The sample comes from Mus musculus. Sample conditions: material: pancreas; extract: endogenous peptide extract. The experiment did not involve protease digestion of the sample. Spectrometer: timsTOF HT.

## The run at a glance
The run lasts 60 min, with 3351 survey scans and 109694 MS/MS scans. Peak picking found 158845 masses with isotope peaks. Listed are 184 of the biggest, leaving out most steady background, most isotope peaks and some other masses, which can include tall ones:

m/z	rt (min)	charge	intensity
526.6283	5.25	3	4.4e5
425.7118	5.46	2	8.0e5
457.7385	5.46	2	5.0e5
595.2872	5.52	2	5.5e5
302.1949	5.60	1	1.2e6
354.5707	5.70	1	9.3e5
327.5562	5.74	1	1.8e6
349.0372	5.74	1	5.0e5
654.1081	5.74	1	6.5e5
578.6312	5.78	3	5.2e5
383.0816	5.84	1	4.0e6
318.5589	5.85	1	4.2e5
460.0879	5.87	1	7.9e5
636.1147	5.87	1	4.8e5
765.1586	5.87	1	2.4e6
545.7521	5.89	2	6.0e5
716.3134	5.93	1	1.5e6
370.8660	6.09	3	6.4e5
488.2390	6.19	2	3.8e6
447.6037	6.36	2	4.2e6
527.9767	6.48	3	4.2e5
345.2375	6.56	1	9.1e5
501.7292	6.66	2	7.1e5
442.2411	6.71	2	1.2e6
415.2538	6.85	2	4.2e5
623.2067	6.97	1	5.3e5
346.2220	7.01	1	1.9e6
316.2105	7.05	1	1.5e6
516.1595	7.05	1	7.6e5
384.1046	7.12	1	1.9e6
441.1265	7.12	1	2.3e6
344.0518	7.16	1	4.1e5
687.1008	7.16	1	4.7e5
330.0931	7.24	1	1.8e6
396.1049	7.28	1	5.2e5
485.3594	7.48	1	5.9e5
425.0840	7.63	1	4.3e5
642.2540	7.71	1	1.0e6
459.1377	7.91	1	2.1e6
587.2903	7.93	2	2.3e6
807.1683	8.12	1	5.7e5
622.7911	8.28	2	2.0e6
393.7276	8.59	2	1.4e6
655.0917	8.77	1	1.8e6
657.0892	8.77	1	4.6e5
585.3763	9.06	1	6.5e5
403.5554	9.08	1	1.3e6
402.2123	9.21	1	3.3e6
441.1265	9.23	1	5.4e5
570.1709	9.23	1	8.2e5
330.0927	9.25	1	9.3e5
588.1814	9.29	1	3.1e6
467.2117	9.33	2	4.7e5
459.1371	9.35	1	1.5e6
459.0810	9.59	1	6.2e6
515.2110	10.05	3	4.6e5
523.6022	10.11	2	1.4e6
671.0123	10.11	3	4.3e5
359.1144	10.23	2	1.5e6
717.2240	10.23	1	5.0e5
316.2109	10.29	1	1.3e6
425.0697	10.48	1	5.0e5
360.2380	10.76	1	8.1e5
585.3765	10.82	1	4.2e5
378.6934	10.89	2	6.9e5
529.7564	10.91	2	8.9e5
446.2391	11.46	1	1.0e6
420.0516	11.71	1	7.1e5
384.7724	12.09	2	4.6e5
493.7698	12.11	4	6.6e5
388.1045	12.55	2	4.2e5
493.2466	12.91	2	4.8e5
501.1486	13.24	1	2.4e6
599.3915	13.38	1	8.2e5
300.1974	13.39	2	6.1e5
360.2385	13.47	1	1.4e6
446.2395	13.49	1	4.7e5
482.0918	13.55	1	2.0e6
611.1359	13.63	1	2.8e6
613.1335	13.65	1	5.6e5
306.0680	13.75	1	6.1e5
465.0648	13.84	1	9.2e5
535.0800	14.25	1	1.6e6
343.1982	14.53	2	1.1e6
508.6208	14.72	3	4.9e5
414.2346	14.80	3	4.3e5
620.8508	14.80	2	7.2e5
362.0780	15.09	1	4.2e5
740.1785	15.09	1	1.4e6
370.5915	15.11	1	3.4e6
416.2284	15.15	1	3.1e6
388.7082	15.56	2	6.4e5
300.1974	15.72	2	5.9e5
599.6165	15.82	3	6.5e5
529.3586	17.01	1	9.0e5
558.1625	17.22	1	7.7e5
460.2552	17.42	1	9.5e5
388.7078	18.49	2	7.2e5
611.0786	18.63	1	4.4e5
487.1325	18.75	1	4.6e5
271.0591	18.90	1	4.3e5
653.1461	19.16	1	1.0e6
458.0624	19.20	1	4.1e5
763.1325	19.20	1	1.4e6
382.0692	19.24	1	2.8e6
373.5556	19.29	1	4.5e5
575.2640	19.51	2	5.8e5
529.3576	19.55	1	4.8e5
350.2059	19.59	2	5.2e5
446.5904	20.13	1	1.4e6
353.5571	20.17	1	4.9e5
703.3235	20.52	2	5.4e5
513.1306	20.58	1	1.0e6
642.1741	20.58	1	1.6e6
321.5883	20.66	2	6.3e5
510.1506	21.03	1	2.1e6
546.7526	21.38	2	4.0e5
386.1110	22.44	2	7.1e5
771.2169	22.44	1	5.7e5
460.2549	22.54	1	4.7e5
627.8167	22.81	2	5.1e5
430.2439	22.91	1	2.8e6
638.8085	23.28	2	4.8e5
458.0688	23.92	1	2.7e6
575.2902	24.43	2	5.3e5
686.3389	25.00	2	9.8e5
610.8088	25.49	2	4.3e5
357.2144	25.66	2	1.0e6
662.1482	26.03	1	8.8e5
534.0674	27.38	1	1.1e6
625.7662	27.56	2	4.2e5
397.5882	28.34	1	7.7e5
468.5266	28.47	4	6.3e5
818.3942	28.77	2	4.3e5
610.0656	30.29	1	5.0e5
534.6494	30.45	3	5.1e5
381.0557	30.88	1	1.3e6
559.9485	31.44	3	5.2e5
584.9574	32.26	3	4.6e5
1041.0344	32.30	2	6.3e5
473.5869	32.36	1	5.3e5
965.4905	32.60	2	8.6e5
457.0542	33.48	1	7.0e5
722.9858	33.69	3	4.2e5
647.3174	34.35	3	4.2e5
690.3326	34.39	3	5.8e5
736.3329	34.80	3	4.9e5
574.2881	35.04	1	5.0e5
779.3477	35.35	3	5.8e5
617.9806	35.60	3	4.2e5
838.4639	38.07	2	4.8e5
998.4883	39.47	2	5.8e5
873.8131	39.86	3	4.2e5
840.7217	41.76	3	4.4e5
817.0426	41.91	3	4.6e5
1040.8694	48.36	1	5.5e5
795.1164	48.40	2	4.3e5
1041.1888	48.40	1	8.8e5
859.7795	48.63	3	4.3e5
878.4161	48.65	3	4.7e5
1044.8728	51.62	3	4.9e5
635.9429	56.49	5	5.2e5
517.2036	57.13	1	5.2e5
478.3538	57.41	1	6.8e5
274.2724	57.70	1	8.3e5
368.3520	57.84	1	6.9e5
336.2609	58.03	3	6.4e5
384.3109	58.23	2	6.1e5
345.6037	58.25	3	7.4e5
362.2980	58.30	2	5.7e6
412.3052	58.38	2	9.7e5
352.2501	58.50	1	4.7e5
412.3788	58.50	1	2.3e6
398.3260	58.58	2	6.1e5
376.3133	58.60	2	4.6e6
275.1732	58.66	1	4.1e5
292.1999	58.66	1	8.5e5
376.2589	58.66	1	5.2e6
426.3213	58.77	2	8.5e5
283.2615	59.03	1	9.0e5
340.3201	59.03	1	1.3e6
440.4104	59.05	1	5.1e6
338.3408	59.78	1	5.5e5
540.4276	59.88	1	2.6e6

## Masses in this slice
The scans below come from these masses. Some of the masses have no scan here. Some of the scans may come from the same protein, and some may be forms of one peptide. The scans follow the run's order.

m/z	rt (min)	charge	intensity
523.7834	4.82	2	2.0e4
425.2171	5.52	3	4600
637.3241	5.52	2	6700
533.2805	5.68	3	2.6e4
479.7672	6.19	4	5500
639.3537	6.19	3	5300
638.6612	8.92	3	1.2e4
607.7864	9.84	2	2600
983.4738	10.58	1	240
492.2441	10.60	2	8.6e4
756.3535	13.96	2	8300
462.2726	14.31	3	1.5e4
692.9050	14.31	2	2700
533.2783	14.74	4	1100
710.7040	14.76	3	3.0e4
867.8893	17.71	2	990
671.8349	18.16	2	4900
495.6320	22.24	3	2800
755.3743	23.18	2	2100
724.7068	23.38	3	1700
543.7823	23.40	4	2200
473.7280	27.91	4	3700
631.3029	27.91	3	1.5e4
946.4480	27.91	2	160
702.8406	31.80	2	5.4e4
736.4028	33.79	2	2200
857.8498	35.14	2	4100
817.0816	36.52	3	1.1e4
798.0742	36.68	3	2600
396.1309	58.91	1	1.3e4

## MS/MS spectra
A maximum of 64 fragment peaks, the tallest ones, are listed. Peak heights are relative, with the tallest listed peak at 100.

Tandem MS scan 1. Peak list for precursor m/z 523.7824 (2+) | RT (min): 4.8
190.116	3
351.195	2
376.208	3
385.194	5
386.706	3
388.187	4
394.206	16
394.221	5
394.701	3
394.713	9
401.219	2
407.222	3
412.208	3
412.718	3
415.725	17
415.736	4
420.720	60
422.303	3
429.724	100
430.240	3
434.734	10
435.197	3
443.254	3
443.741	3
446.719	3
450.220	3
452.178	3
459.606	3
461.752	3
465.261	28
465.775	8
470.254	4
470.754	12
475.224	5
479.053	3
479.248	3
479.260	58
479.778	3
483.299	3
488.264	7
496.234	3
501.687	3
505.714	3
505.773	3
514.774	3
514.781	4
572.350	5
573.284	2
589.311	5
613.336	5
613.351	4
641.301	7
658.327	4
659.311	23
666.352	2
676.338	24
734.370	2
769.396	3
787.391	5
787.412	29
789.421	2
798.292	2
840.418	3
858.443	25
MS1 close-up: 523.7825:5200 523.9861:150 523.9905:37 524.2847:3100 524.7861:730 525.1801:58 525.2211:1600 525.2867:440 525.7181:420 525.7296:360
Annotated peaks:
475.224	b5
659.311	b7 +PS
787.412	b8 +K
394.206	b8++
858.443	b9 +A
429.724	b9++
479.260	b10++ +V
641.301	b7-H2O
769.396	b8-H2O
420.720	b9-H2O++
470.254	b10-H2O++
514.781	prec-H2O++
Proposed peptide: SSGRSPSKAVA, 0.98
From: Protein transport protein Sec61 subunit beta (Sec61b, Q9CQS8)

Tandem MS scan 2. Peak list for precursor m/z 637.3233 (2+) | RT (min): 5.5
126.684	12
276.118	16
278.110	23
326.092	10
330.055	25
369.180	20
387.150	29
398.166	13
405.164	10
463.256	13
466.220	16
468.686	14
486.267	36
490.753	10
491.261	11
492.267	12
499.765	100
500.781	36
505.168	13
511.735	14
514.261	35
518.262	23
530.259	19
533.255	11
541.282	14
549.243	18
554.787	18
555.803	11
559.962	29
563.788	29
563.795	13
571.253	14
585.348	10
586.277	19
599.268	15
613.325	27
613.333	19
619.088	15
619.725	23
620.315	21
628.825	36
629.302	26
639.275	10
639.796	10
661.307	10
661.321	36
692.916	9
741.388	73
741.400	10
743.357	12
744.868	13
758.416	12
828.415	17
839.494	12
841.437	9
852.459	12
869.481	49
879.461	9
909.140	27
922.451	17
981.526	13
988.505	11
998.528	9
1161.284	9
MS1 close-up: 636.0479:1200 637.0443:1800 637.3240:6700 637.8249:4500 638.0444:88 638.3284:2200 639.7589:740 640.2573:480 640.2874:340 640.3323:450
Annotated peaks:
276.118	y2 +QE
405.164	y3 +E
533.255	y4 +K
661.321	y5 +Q
988.505	y8 +EVV
514.261	b4
613.333	b5 +V
741.388	b6 +Q
869.481	b7 +K
998.528	b8 +E
499.765	b8++
563.795	b9++ +Q
387.150	y3-H2O
743.357	y6-NH3
841.437	y7-H2O
398.166	b3-NH3
852.459	b7-NH3
554.787	b9-H2O++
486.267	a4
Proposed peptide: REEVVQKEQE, 0.99
From: Eukaryotic translation initiation factor 4H (Eif4h, Q9WUK2)

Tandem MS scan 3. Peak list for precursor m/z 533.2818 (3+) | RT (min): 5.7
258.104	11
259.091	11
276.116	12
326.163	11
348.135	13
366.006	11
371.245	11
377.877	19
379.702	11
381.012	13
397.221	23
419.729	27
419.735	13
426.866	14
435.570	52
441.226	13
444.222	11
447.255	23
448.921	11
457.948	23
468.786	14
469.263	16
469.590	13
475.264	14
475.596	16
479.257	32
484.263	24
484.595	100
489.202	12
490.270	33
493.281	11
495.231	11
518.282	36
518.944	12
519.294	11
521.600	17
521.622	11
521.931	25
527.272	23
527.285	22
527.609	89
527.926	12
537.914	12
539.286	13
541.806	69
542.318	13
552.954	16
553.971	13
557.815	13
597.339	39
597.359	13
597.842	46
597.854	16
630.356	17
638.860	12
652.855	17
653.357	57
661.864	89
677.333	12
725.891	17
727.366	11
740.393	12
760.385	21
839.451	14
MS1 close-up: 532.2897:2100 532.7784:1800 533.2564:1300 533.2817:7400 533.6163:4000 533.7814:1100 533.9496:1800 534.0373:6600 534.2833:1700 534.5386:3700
Relative to scan 2, the neutral mass is about 324.19 Da heavier. Shared peaks include that scan's y2. Shifted by that mass, divided by the ion's charge: that scan's b8++ to 661.864 (b11++ here), b9++ to 725.891 (b12++ here).
Annotated peaks:
276.116	y2 +QE
760.385	y6
419.729	b7++
469.263	b8++ +V
597.339	b10++ +QK
661.864	b11++ +E
725.891	b12++ +Q
258.104	y2-H2O
259.091	y2-NH3
677.333	y11-NH3++
652.855	b11-H2O++
527.272	prec-H2O+++
527.609	prec-NH3+++
597.842	b10++ 13C
Proposed peptide: ARPREEVVQKEQE, 0.80 or other, 0.20
From: Eukaryotic translation initiation factor 4H (Eif4h, Q9WUK2), if the peptide is right

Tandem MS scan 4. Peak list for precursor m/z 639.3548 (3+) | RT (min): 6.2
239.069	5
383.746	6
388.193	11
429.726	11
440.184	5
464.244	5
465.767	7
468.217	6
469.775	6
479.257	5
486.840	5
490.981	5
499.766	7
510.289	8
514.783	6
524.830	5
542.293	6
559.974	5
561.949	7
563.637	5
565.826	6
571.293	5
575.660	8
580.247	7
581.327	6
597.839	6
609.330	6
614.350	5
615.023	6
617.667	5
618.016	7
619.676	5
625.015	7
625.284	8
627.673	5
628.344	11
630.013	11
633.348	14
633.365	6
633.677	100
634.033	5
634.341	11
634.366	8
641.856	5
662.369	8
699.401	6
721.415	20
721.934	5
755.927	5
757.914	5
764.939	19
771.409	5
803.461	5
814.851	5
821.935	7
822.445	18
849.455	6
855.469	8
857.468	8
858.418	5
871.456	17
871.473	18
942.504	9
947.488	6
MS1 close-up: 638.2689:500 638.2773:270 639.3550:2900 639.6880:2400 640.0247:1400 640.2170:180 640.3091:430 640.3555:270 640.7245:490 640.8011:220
Annotated peaks:
721.415	y15++
764.939	y16++ +S
581.327	y18+++ +GR
388.193	b4
429.726	b9++
479.257	b10++ +V
514.783	b11++ +A
628.344	b13++ +AR
771.409	b17++
821.935	b18++ +T
871.473	b19++ +V
942.504	y10-NH3
755.927	y16-H2O++
633.348	prec-H2O+++
633.677	prec-NH3+++
Proposed peptide: SSGRSPSKAVAARAAGSTVR, 0.90
From: Protein transport protein Sec61 subunit beta (Sec61b, Q9CQS8)

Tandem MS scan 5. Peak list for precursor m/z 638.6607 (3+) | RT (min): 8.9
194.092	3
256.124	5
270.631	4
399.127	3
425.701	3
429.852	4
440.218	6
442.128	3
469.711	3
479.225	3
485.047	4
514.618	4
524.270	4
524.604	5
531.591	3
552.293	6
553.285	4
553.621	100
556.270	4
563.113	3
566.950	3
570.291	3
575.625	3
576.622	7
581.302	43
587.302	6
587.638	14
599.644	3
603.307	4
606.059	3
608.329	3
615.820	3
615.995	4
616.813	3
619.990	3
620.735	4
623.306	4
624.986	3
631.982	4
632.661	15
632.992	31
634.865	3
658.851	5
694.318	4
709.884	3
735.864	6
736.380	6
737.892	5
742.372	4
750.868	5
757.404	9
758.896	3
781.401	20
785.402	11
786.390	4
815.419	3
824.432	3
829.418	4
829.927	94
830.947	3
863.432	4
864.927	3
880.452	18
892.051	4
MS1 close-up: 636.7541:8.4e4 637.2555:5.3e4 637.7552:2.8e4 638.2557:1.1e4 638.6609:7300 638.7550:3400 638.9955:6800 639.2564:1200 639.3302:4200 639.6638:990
Annotated peaks:
552.293	y12++
658.851	y14++ +NV
737.892	y16++ +GT
781.401	y17++ +S
829.927	y18++ +P
553.621	y18+++
880.452	y19++ +T
587.302	y19+++
440.218	b5
863.432	b19++
479.225	b6-H2O
694.318	b8-H2O
632.661	prec-H2O+++
632.992	prec-NH3+++
556.270	int. PSGTNV
Proposed peptide: GPTPSGTNVGSSGRSPSKAVA, 0.90
From: Protein transport protein Sec61 subunit beta (Sec61b, Q9CQS8)

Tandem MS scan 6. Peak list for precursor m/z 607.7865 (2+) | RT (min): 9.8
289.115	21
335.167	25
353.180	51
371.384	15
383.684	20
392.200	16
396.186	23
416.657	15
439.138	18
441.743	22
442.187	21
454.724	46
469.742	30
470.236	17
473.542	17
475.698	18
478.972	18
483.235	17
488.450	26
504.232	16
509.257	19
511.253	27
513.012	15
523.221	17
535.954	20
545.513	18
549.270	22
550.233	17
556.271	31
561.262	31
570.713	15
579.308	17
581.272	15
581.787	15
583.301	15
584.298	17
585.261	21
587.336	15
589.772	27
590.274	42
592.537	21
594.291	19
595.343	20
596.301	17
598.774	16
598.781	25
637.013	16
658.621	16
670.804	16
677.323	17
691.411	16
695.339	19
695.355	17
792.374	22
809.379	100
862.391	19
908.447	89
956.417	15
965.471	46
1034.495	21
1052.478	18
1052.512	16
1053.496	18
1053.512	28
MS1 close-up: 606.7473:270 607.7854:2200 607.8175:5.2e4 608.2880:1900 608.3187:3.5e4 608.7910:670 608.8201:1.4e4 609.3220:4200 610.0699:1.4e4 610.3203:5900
Annotated peaks:
862.391	y10
353.180	b4
594.291	b7 +PSG
695.339	b8 +T
809.379	b9 +N
908.447	b10 +V
965.471	b11 +G
1052.512	b12 +S
289.115	y4-H2O
335.167	b4-H2O
677.323	b8-H2O
1034.495	b12-H2O
598.781	prec-H2O++
556.271	int. PSGTNV
Proposed peptide: PGPTPSGTNVGSSG, 0.99
From: Protein transport protein Sec61 subunit beta (Sec61b, Q9CQS8)

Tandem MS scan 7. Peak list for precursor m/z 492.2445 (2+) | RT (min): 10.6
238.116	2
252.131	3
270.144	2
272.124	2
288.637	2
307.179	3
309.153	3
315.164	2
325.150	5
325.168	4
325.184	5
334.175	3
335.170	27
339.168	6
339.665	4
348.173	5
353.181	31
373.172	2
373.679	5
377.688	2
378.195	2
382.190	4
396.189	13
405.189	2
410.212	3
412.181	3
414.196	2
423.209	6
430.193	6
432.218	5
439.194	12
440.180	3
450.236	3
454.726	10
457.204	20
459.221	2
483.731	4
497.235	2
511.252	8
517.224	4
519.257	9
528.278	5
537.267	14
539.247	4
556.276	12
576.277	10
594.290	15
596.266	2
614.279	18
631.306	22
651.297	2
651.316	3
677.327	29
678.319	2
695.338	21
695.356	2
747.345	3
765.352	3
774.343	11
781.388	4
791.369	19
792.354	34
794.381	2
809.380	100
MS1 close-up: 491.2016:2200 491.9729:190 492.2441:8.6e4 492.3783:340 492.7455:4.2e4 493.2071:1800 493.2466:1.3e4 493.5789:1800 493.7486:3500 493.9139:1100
Compared with scan 6, this peptide measures about 231.08 Da lighter. The peaks in common include that scan's b4, b7, b8 and b9. Shifted by that mass: that scan's y10 to 631.306 (y7 here).
Annotated peaks:
631.306	y7
252.131	b3 +PGP
353.181	b4 +T
450.236	b5 +P
537.267	b6 +S
594.290	b7 +G
695.338	b8 +T
809.380	b9 +N
272.124	y3-NH3
373.172	y4-NH3
430.193	y5-NH3
517.224	y6-NH3
614.279	y7-NH3
335.170	b4-H2O
519.257	b6-H2O
576.277	b7-H2O
677.327	b8-H2O
791.369	b9-H2O
792.354	b9-NH3
781.388	a9
483.731	prec-NH3++
315.164	int. TNV
457.204	int. PSGTN
556.276	int. PSGTNV
Proposed peptide: PGPTPSGTNVG, 0.99
From: Protein transport protein Sec61 subunit beta (Sec61b, Q9CQS8)

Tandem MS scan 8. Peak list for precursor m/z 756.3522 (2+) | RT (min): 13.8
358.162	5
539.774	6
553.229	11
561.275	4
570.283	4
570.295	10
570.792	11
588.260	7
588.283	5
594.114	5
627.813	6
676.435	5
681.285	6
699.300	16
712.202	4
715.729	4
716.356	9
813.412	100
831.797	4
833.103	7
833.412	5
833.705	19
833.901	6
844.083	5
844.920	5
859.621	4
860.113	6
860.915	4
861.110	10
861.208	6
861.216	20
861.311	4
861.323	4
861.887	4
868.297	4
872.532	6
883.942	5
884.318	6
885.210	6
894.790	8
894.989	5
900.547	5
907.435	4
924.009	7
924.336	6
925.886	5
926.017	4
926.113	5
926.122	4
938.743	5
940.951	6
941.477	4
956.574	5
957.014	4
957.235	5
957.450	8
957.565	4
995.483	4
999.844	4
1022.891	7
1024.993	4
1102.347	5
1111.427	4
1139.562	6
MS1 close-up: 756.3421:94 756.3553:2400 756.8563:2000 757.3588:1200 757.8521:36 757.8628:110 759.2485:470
Annotated peaks:
716.356	y6
813.412	y7 +P
941.477	y8 +Q
1139.562	y10 +PT
570.283	y10++
699.300	b6
358.162	y3-H2O
561.275	y10-H2O++
553.229	b5-H2O
681.285	b6-H2O
Proposed peptide: EENPTQPPSREDL, 0.90
From: Protein disulfide isomerase Creld2 (Creld2, Q9CYA0)

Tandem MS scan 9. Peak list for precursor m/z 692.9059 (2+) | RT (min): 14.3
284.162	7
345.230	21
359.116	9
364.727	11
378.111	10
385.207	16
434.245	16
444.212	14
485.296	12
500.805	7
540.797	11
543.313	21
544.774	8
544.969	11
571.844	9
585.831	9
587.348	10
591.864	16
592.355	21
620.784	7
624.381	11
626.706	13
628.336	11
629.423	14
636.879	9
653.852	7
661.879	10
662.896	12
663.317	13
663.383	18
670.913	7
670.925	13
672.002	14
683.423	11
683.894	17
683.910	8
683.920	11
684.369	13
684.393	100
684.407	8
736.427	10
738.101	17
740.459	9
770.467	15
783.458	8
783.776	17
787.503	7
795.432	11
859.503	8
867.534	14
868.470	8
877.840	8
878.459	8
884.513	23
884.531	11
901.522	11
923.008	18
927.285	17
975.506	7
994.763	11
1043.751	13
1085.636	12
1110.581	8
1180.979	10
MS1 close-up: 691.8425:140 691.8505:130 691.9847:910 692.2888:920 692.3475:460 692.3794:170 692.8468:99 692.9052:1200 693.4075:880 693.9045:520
Annotated peaks:
345.230	y3 +GLR
629.423	y5 +KR
787.503	y7 +SA
901.522	y8 +N
500.805	y9++ +V
284.162	b3 +(ac)-AAV
385.207	b4 +T
683.423	y6-NH3
770.467	y7-NH3
884.513	y8-NH3
591.864	y11-H2O++
592.355	y11-NH3++
540.797	b11-NH3++
683.894	prec-H2O++
684.393	prec-NH3++
Proposed peptide: (ac)-AAVTVNSAKRGLR, 0.99
From: 5-formyltetrahydrofolate cyclo-ligase (Mthfs, Q9D110)

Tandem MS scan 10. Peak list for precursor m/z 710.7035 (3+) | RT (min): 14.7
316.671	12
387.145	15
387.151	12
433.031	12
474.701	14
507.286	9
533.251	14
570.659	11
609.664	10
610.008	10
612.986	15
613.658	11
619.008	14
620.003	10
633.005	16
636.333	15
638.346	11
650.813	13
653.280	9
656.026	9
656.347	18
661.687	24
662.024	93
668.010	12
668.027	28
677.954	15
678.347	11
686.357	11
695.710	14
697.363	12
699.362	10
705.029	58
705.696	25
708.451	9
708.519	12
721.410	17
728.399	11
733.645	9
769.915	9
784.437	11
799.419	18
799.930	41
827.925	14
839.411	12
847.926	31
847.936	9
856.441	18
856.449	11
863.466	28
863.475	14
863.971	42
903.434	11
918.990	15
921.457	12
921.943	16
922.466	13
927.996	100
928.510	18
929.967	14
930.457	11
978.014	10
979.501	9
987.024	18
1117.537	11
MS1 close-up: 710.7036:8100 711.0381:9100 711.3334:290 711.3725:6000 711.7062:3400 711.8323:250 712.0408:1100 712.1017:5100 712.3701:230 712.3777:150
Annotated peaks:
533.251	y4
1117.537	y9
827.925	y14++
856.441	y15++ +G
929.967	y16++ +F
507.286	b10++
636.333	b12++ +EE
799.419	b15++ +VVQ
863.475	b16++ +K
927.996	b17++ +E
387.151	y3-H2O
847.926	y15-NH3++
921.457	y16-NH3++
978.014	y17-NH3++
918.990	b17-H2O++
705.029	prec-NH3+++
Proposed peptide: SAIFGGARPREEVVQKEQE, 0.90
From: Eukaryotic translation initiation factor 4H (Eif4h, Q9WUK2)

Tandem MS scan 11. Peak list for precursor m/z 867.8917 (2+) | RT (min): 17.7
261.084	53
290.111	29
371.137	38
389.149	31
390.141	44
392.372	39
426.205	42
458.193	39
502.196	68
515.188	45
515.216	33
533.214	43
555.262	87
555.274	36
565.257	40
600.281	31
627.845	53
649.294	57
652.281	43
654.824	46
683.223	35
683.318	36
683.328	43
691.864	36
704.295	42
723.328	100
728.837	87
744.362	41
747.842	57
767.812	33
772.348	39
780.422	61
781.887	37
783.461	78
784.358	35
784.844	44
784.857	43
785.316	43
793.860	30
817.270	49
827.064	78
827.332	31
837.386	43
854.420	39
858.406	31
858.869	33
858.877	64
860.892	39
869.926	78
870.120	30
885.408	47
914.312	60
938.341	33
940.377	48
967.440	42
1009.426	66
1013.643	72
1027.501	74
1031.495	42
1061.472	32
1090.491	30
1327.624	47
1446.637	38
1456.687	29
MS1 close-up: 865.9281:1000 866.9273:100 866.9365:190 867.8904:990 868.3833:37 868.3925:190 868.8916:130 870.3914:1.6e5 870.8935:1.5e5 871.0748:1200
Annotated peaks:
704.295	y6
1090.491	y9 +EKE
723.328	y13++
290.111	b3 +SAM
1031.495	b10
1456.687	b14
728.837	b14++
389.149	y3-H2O
515.188	b6-NH3
885.408	b9-NH3
784.358	b15-H2O++
784.844	b15-NH3++
858.877	prec-H2O++
458.193	int. EAQE
784.857	b15-H2O++ 13C
Proposed peptide: SAMANGIEKEPEAQEM, 0.90
From: Septin-9 (Septin9, Q80UG5)

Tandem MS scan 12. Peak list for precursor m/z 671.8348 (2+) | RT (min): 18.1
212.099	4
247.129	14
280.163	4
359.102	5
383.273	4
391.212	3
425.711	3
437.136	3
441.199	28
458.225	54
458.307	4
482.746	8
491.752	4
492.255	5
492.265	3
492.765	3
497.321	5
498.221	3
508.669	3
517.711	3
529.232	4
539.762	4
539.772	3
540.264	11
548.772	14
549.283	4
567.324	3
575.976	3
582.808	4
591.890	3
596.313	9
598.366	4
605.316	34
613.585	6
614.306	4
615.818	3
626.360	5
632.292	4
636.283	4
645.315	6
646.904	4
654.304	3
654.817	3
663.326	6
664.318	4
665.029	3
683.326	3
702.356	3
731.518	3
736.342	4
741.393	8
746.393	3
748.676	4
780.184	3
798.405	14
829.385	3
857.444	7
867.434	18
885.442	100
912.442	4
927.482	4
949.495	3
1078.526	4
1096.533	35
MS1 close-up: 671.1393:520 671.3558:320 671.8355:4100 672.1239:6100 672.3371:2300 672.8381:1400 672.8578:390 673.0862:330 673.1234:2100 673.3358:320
Annotated peaks:
247.129	y2 +LD
458.225	y4 +PN
383.273	b3 +RIL
497.321	b4 +N
626.360	b5 +E
741.393	b6 +D
798.405	b7 +G
885.442	b8 +S
491.752	b9++ +P
1096.533	b10 +N
548.772	b10++
605.316	b11++ +L
441.199	y4-NH3
867.434	b8-H2O
482.746	b9-H2O++
1078.526	b10-H2O
539.772	b10-H2O++
540.264	b10-NH3++
596.313	b11-H2O++
598.366	a5
857.444	a8
663.326	prec-NH3++
492.255	b9++ 13C
Proposed peptide: RILNEDGSPNLD, 0.99
From: Neudesin (Nenf, Q9CQ45)

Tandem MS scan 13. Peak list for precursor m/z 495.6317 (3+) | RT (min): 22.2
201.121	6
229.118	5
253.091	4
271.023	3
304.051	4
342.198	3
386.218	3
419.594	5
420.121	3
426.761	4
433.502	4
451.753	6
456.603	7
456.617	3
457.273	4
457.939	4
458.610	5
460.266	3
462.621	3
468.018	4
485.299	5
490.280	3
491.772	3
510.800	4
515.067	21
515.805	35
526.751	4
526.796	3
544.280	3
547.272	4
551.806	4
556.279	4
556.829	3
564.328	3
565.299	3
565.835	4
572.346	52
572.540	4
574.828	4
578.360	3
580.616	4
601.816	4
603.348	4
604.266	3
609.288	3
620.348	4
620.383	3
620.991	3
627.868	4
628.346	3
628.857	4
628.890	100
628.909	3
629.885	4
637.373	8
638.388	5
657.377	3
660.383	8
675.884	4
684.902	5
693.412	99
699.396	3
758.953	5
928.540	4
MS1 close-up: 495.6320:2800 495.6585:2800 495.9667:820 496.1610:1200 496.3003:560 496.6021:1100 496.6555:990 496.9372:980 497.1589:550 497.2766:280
Annotated peaks:
660.383	y5
451.753	y7++ +IE
515.805	y8++ +K
572.346	y9++ +L
628.890	y10++ +L
419.594	y10+++
693.412	y11++ +E
229.118	b2 +VE
342.198	b3 +L
620.383	y10-NH3++
684.902	y11-NH3++
201.121	a2
Proposed peptide: VELLKIERRSEL, 0.99
From: Peptidyl-prolyl cis-trans isomerase FKBP2 (Fkbp2, P45878)

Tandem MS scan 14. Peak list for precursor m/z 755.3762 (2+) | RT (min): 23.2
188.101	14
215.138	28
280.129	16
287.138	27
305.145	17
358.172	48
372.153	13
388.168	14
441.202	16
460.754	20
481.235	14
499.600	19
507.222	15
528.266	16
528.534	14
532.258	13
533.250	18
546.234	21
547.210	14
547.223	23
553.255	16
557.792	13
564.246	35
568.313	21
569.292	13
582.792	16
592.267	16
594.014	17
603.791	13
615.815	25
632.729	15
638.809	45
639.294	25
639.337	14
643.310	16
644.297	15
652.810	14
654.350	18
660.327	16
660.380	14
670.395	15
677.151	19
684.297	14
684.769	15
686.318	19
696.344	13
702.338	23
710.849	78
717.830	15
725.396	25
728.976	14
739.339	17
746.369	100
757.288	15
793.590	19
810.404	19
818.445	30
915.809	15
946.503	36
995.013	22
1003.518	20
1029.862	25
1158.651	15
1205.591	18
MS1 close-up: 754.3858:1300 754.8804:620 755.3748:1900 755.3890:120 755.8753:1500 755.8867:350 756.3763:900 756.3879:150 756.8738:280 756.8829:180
Annotated peaks:
305.145	y3 +NTA
507.222	y5 +MA
564.246	y6 +G
215.138	b2 +TL
818.445	b7
946.503	b8 +Q
1003.518	b9 +G
1205.591	b11 +MA
660.327	b12++ +N
710.849	b13++ +T
287.138	y3-H2O
358.172	y4-H2O
546.234	y6-H2O
547.223	y6-NH3
532.258	y10-H2O++
639.294	y12-H2O++
696.344	y13-NH3++
702.338	b13-NH3++
746.369	prec-H2O++
388.168	int. QGMA
Proposed peptide: TLVDKFNQGMANTA, 0.99
From: Protein disulfide isomerase Creld2 (Creld2, Q9CYA0)

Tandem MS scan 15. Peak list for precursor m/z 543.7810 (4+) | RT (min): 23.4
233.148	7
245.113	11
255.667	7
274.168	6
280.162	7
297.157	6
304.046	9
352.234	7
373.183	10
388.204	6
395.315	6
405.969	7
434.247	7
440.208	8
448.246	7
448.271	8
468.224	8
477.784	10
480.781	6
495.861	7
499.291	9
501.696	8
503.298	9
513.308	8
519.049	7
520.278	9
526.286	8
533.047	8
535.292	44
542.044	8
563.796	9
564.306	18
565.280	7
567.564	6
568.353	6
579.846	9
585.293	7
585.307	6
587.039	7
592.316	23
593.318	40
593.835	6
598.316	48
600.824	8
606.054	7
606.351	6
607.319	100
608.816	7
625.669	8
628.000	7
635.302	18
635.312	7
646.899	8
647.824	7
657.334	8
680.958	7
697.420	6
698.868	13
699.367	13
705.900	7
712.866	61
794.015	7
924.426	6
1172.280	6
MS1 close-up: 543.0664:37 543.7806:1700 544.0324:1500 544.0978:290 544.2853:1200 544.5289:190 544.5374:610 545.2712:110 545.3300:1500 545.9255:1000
Annotated peaks:
245.113	y2 +PE
520.278	y4 +FK
635.302	y5 +D
535.292	b9++
607.319	b11++ +GS
712.866	b13++ +PN
526.286	b9-H2O++
598.316	b11-H2O++
Proposed peptide: TARRILNEDGSPNLDFKPE, 0.90
From: Neudesin (Nenf, Q9CQ45)

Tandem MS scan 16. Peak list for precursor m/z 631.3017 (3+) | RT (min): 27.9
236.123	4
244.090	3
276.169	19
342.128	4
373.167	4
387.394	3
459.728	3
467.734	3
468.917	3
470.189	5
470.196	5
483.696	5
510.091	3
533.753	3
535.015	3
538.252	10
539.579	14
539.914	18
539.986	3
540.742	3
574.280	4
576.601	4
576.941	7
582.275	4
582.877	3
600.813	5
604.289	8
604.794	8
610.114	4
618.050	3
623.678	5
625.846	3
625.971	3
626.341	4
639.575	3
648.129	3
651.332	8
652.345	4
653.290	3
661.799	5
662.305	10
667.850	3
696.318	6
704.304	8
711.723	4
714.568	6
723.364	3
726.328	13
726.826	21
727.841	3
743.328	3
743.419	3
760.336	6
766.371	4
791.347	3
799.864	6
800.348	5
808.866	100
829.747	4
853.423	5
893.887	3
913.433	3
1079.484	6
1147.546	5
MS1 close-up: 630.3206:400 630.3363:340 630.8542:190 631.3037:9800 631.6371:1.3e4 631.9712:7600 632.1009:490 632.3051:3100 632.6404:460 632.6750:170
Annotated peaks:
538.252	y4
651.332	y5 +I
766.371	y6 +D
913.433	y7 +F
1147.546	y9 +PH
574.280	y9++
760.336	y12++ +EDQ
808.866	y13++ +P
539.579	y13+++
582.275	y14+++ +K
276.169	b2 +FK
799.864	y13-H2O++
800.348	y13-NH3++
342.128	int. PED
470.189	int. PEDQ
704.304	int. PEDQPH
539.914	y13+++ 13C
Proposed peptide: FKPEDQPHFDIKDEF, 0.99
From: Neudesin (Nenf, Q9CQ45)

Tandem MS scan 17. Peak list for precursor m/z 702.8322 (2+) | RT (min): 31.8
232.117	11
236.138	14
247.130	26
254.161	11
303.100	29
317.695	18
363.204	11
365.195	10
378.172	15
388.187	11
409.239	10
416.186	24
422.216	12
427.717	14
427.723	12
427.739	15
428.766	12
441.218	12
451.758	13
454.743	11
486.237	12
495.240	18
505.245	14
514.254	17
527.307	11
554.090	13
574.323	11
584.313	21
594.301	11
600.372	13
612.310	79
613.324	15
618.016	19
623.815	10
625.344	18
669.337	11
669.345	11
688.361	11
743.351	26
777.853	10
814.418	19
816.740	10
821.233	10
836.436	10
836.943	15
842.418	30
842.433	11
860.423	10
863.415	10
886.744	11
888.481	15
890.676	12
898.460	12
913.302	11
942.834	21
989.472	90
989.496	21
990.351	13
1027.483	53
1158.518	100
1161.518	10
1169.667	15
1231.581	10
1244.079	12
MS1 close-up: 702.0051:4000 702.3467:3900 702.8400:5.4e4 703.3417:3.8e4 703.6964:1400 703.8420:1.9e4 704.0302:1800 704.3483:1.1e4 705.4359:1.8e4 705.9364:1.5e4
Annotated peaks:
247.130	y2 +VE
378.172	y3 +M
989.472	y8
495.240	y8++
1231.581	y10 +EI
303.100	b2 +(ac)-ME
416.186	b3 +I
669.337	b5 +PR
898.460	b7 +QT
1027.483	b8 +E
514.254	b8++
1158.518	b9 +M
486.237	y8-H2O++
441.218	b7-NH3++
505.245	b8-H2O++
388.187	a3
612.310	int. PRQTE
743.351	int. PRQTEM
Proposed peptide: (ac)-MEIPRQTEMVE, 0.99
From: Sodium-coupled neutral amino acid transporter 3 (Slc38a3, Q9DCP2)

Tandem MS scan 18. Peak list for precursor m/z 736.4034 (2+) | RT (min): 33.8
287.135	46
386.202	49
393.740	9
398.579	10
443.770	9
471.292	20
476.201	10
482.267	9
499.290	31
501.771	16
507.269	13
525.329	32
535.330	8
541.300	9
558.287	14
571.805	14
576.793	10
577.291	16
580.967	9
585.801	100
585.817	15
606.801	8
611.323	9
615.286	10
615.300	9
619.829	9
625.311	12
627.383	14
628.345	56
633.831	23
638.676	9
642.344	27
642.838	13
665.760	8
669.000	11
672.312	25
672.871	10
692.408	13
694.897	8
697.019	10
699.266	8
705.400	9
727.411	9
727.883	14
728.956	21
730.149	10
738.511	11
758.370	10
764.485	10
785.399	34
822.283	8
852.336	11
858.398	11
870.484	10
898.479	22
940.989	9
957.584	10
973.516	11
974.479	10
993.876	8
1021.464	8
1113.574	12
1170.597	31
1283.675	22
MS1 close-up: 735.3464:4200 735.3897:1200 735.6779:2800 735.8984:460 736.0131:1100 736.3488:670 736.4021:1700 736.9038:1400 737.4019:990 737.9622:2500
Annotated peaks:
973.516	y9
287.135	b3 +TGQ
386.202	b4 +V
499.290	b5 +I
627.383	b6 +K
870.484	b8 +GW
1113.574	b10 +DQ
1170.597	b11 +G
585.801	b11++
1283.675	b12 +L
642.344	b12++
482.267	b5-NH3
576.793	b11-H2O++
577.291	b11-NH3++
633.831	b12-NH3++
471.292	a5
727.883	prec-NH3++
Proposed peptide: TGQVIKGWDQGLLG, 0.99
From: Peptidyl-prolyl cis-trans isomerase FKBP2 (Fkbp2, P45878)

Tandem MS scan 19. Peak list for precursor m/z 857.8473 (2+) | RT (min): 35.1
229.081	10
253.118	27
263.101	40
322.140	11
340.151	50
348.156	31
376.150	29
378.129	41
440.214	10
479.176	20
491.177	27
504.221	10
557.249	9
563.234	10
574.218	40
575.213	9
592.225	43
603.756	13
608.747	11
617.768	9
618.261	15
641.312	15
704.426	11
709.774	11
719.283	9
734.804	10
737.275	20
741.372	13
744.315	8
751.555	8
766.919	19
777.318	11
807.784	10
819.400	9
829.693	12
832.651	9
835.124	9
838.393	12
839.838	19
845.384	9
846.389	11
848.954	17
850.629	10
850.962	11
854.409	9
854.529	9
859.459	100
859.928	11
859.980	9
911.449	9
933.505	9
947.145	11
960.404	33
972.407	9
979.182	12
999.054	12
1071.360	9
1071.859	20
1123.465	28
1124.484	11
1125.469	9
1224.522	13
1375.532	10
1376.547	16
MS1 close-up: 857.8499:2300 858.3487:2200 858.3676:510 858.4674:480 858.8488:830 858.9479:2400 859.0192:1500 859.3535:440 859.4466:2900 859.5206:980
Annotated peaks:
253.118	y2 +SF
340.151	y3 +S
845.384	y7
960.404	y8 +D
1123.465	y9 +Y
1224.522	y10 +T
229.081	b2 +(ac)-AD
376.150	b3 +F
491.177	b4 +D
592.225	b5 +T
1375.532	b11
322.140	y3-H2O
603.756	y10-H2O++
734.804	y12-H2O++
574.218	b5-H2O
737.275	b6-H2O
348.156	a3
378.129	int. DFD
479.176	int. DFDT
Proposed peptide: (ac)-ADFDTYDDRAYSSF, 0.99
From: Eukaryotic translation initiation factor 4H (Eif4h, Q9WUK2)

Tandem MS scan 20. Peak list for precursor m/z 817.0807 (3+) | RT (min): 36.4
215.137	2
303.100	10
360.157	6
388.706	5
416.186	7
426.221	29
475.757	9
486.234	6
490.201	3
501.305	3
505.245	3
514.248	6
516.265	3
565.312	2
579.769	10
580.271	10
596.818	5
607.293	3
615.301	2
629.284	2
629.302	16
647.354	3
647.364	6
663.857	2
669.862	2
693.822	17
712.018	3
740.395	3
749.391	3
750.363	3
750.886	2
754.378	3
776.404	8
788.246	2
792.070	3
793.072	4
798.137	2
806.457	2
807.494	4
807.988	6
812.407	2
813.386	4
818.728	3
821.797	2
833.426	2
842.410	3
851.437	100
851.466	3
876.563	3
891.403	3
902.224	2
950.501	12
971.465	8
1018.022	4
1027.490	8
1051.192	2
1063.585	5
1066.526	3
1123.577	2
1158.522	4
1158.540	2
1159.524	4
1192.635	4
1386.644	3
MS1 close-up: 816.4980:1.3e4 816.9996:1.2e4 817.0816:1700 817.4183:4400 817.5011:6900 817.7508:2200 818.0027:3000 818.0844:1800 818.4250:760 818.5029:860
Relative to scan 17, the neutral mass is about 1044.57 Da heavier. Recurring here: that scan's b2, b3, b8, b8++ and b9.
Annotated peaks:
754.378	y7
851.437	y8 +P
426.221	y8++
950.501	y9 +V
475.757	y9++
1063.585	y10 +L
1192.635	y11 +E
596.818	y11++
776.404	y14++ +EMV
303.100	b2 +(ac)-ME
416.186	b3 +I
1027.490	b8
514.248	b8++
1158.522	b9 +M
579.769	b9++
629.302	b10++ +V
1386.644	b11 +E
693.822	b11++
750.363	b12++ +L
1066.526	b18++
565.312	y5-H2O
833.426	y8-H2O
505.245	b8-H2O++
360.157	int. EMV
647.364	int. PNGKHL
580.271	b9++ 13C
1159.524	b9 13C
Proposed peptide: (ac)-MEIPRQTEMVELVPNGKHLEG, 0.99
From: Sodium-coupled neutral amino acid transporter 3 (Slc38a3, Q9DCP2)

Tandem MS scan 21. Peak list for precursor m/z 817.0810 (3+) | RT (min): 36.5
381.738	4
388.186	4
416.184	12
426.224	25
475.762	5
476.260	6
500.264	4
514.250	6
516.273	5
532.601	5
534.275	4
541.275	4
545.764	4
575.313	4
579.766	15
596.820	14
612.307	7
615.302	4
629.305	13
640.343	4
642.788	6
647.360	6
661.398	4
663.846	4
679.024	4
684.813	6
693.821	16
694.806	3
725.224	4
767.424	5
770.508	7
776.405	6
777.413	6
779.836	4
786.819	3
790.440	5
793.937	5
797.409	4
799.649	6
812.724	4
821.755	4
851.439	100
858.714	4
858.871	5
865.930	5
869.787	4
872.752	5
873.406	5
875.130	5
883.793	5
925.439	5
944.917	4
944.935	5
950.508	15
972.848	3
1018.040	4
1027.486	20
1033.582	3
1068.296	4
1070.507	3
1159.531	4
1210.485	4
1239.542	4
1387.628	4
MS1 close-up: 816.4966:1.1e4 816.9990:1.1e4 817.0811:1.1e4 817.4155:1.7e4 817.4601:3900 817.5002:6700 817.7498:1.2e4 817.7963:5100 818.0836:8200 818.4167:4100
Same precursor as scan 20 and at about the same time. Recurring here: scan 20's b10++, b11++, y8, y8++, y9, y9++, y11++ and y14++.
Annotated peaks:
640.343	y6
851.439	y8 +PN
426.224	y8++
950.508	y9 +V
475.762	y9++
596.820	y11++ +EL
776.405	y14++ +EMV
416.184	b3 +(ac)-MEI
797.409	b6 +PRQ
1027.486	b8 +TE
514.250	b8++
579.766	b9++ +M
629.305	b10++ +V
693.821	b11++ +E
684.813	b11-H2O++
925.439	b16-NH3++
388.186	a3
647.360	int. PNGKHL
476.260	y9++ 13C
Proposed peptide: (ac)-MEIPRQTEMVELVPNGKHLEG, 0.99
From: Sodium-coupled neutral amino acid transporter 3 (Slc38a3, Q9DCP2)

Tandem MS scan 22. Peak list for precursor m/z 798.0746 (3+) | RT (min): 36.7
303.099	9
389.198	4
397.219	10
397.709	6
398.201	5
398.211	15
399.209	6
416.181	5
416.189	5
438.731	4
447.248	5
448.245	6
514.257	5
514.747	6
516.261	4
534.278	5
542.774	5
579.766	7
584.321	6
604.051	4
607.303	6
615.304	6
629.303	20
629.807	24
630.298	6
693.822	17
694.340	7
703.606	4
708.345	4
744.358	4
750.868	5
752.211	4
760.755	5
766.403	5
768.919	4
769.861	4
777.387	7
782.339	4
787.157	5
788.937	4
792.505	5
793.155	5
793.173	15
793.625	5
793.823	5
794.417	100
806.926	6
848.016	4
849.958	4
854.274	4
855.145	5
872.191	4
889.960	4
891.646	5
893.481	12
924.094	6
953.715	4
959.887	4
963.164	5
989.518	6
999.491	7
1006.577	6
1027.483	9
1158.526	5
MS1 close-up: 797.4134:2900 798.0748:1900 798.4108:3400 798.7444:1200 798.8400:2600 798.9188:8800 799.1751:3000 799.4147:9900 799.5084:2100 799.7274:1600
Compared with scan 20, this peptide measures about 57.02 Da lighter. Recurring here: scan 20's b2, b3, b8, b8++, b9, b9++, b10++ and b11++. Moved by the same mass, divided by the ion's charge: that scan's y8 to 794.417 (y7 here), y8++ to 397.709 (y7++ here), y9 to 893.481 (y8 here), y9++ to 447.248 (y8++ here), y10 to 1006.577 (y9 here).
Annotated peaks:
398.201	y3 +HLE
794.417	y7
397.709	y7++
893.481	y8 +V
447.248	y8++
1006.577	y9 +L
303.099	b2 +(ac)-ME
416.189	b3 +I
399.209	b6++ +PRQ
1027.483	b8 +TE
514.257	b8++
1158.526	b9 +M
579.766	b9++
629.303	b10++ +V
693.822	b11++ +E
777.387	y7-NH3
389.198	y7-NH3++
438.731	y8-NH3++
999.491	a8
397.219	int. PNGK
534.278	int. PNGKH
629.807	b10++ 13C
Proposed peptide: (ac)-MEIPRQTEMVELVPNGKHLE, 0.99
From: Sodium-coupled neutral amino acid transporter 3 (Slc38a3, Q9DCP2)

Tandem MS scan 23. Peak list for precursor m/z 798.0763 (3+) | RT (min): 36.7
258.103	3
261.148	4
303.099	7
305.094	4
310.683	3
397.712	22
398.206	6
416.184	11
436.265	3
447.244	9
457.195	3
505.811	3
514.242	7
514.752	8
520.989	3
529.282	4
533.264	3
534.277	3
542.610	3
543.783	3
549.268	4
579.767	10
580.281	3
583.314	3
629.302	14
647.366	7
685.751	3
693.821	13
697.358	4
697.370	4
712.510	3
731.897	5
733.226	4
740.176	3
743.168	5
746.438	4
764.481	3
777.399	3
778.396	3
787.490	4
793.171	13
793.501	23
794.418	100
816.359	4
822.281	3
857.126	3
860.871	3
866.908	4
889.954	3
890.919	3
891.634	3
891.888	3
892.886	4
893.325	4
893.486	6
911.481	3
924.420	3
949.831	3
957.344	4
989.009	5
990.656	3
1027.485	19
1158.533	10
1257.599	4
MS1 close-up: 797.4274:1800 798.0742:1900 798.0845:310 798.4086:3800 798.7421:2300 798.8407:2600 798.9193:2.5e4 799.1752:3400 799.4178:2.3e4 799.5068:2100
Same precursor as scan 22 and at about the same time. The peaks in common include scan 22's b9++, b10++, b11++, y3, y7, y7++, y8 and y8++.
Annotated peaks:
261.148	y2 +LE
398.206	y3 +H
583.314	y5 +GK
697.358	y6 +N
794.418	y7 +P
397.712	y7++
893.486	y8 +V
447.244	y8++
989.009	y17++
697.370	y18+++ +I
303.099	b2 +(ac)-ME
416.184	b3 +I
1027.485	b8
514.242	b8++
1158.533	b9 +M
579.767	b9++
1257.599	b10 +V
629.302	b10++
693.821	b11++ +E
777.399	y7-NH3
436.265	int. GKHL
534.277	int. PNGKH
647.366	int. PNGKHL
Proposed peptide: (ac)-MEIPRQTEMVELVPNGKHLE, 0.99
From: Sodium-coupled neutral amino acid transporter 3 (Slc38a3, Q9DCP2)

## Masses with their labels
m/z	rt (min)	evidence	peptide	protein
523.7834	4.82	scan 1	SSGRSPSKAVA	Sec61b
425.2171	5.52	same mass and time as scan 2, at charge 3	REEVVQKEQE	Eif4h
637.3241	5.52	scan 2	REEVVQKEQE	Eif4h
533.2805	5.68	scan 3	ARPREEVVQKEQE (uncertain)	Eif4h, if the peptide is right
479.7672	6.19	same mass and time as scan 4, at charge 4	SSGRSPSKAVAARAAGSTVR	Sec61b
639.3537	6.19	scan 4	SSGRSPSKAVAARAAGSTVR	Sec61b
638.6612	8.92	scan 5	GPTPSGTNVGSSGRSPSKAVA	Sec61b
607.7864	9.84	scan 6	PGPTPSGTNVGSSG	Sec61b
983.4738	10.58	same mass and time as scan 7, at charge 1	PGPTPSGTNVG	Sec61b
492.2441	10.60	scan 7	PGPTPSGTNVG	Sec61b
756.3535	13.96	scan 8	EENPTQPPSREDL	Creld2
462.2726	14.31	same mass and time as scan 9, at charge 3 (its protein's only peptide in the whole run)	(ac)-AAVTVNSAKRGLR	Mthfs (rests on one peptide)
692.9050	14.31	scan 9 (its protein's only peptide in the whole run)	(ac)-AAVTVNSAKRGLR	Mthfs (rests on one peptide)
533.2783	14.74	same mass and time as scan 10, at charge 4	SAIFGGARPREEVVQKEQE	Eif4h
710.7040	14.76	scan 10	SAIFGGARPREEVVQKEQE	Eif4h
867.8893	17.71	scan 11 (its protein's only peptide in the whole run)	SAMANGIEKEPEAQEM	Septin9 (rests on one peptide)
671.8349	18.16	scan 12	RILNEDGSPNLD	Nenf
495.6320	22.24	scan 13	VELLKIERRSEL	Fkbp2
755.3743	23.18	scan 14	TLVDKFNQGMANTA	Creld2
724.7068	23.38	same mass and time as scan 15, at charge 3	TARRILNEDGSPNLDFKPE	Nenf
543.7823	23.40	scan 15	TARRILNEDGSPNLDFKPE	Nenf
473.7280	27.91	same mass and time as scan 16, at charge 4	FKPEDQPHFDIKDEF	Nenf
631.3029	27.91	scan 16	FKPEDQPHFDIKDEF	Nenf
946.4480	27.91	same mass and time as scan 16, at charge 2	FKPEDQPHFDIKDEF	Nenf
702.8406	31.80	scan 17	(ac)-MEIPRQTEMVE	Slc38a3
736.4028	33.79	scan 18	TGQVIKGWDQGLLG	Fkbp2
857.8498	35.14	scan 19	(ac)-ADFDTYDDRAYSSF	Eif4h
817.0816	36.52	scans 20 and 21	(ac)-MEIPRQTEMVELVPNGKHLEG	Slc38a3
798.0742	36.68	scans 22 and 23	(ac)-MEIPRQTEMVELVPNGKHLE	Slc38a3
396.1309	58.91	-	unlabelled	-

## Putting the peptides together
- Scans 1, 4, 5, 6 and 7: 5 peptides of Protein transport protein Sec61 subunit beta (Sec61b, Q9CQS8). These scans cover residues 2-32 of its 96 residues.
- Scans 2, 10 and 19: 3 peptides of Eukaryotic translation initiation factor 4H (Eif4h, Q9WUK2). These scans cover residues 2-15 and 230-248 of its 248 residues. Scan 3 may belong here too.
- Scans 8 and 14: 2 peptides of Protein disulfide isomerase Creld2 (Creld2, Q9CYA0). These scans cover residues 34-47 and 338-350 of its 350 residues.
- Scans 12, 15 and 16: 3 peptides of Neudesin (Nenf, Q9CQ45). These scans cover residues 142-171 of its 171 residues.
- Scans 13 and 18: 2 peptides of Peptidyl-prolyl cis-trans isomerase FKBP2 (Fkbp2, P45878). These scans cover residues 80-93 and 129-140 of its 140 residues.
- Scans 17, 20, 21, 22 and 23: 3 peptides of Sodium-coupled neutral amino acid transporter 3 (Slc38a3, Q9DCP2). These scans cover residues 1-21 of its 505 residues.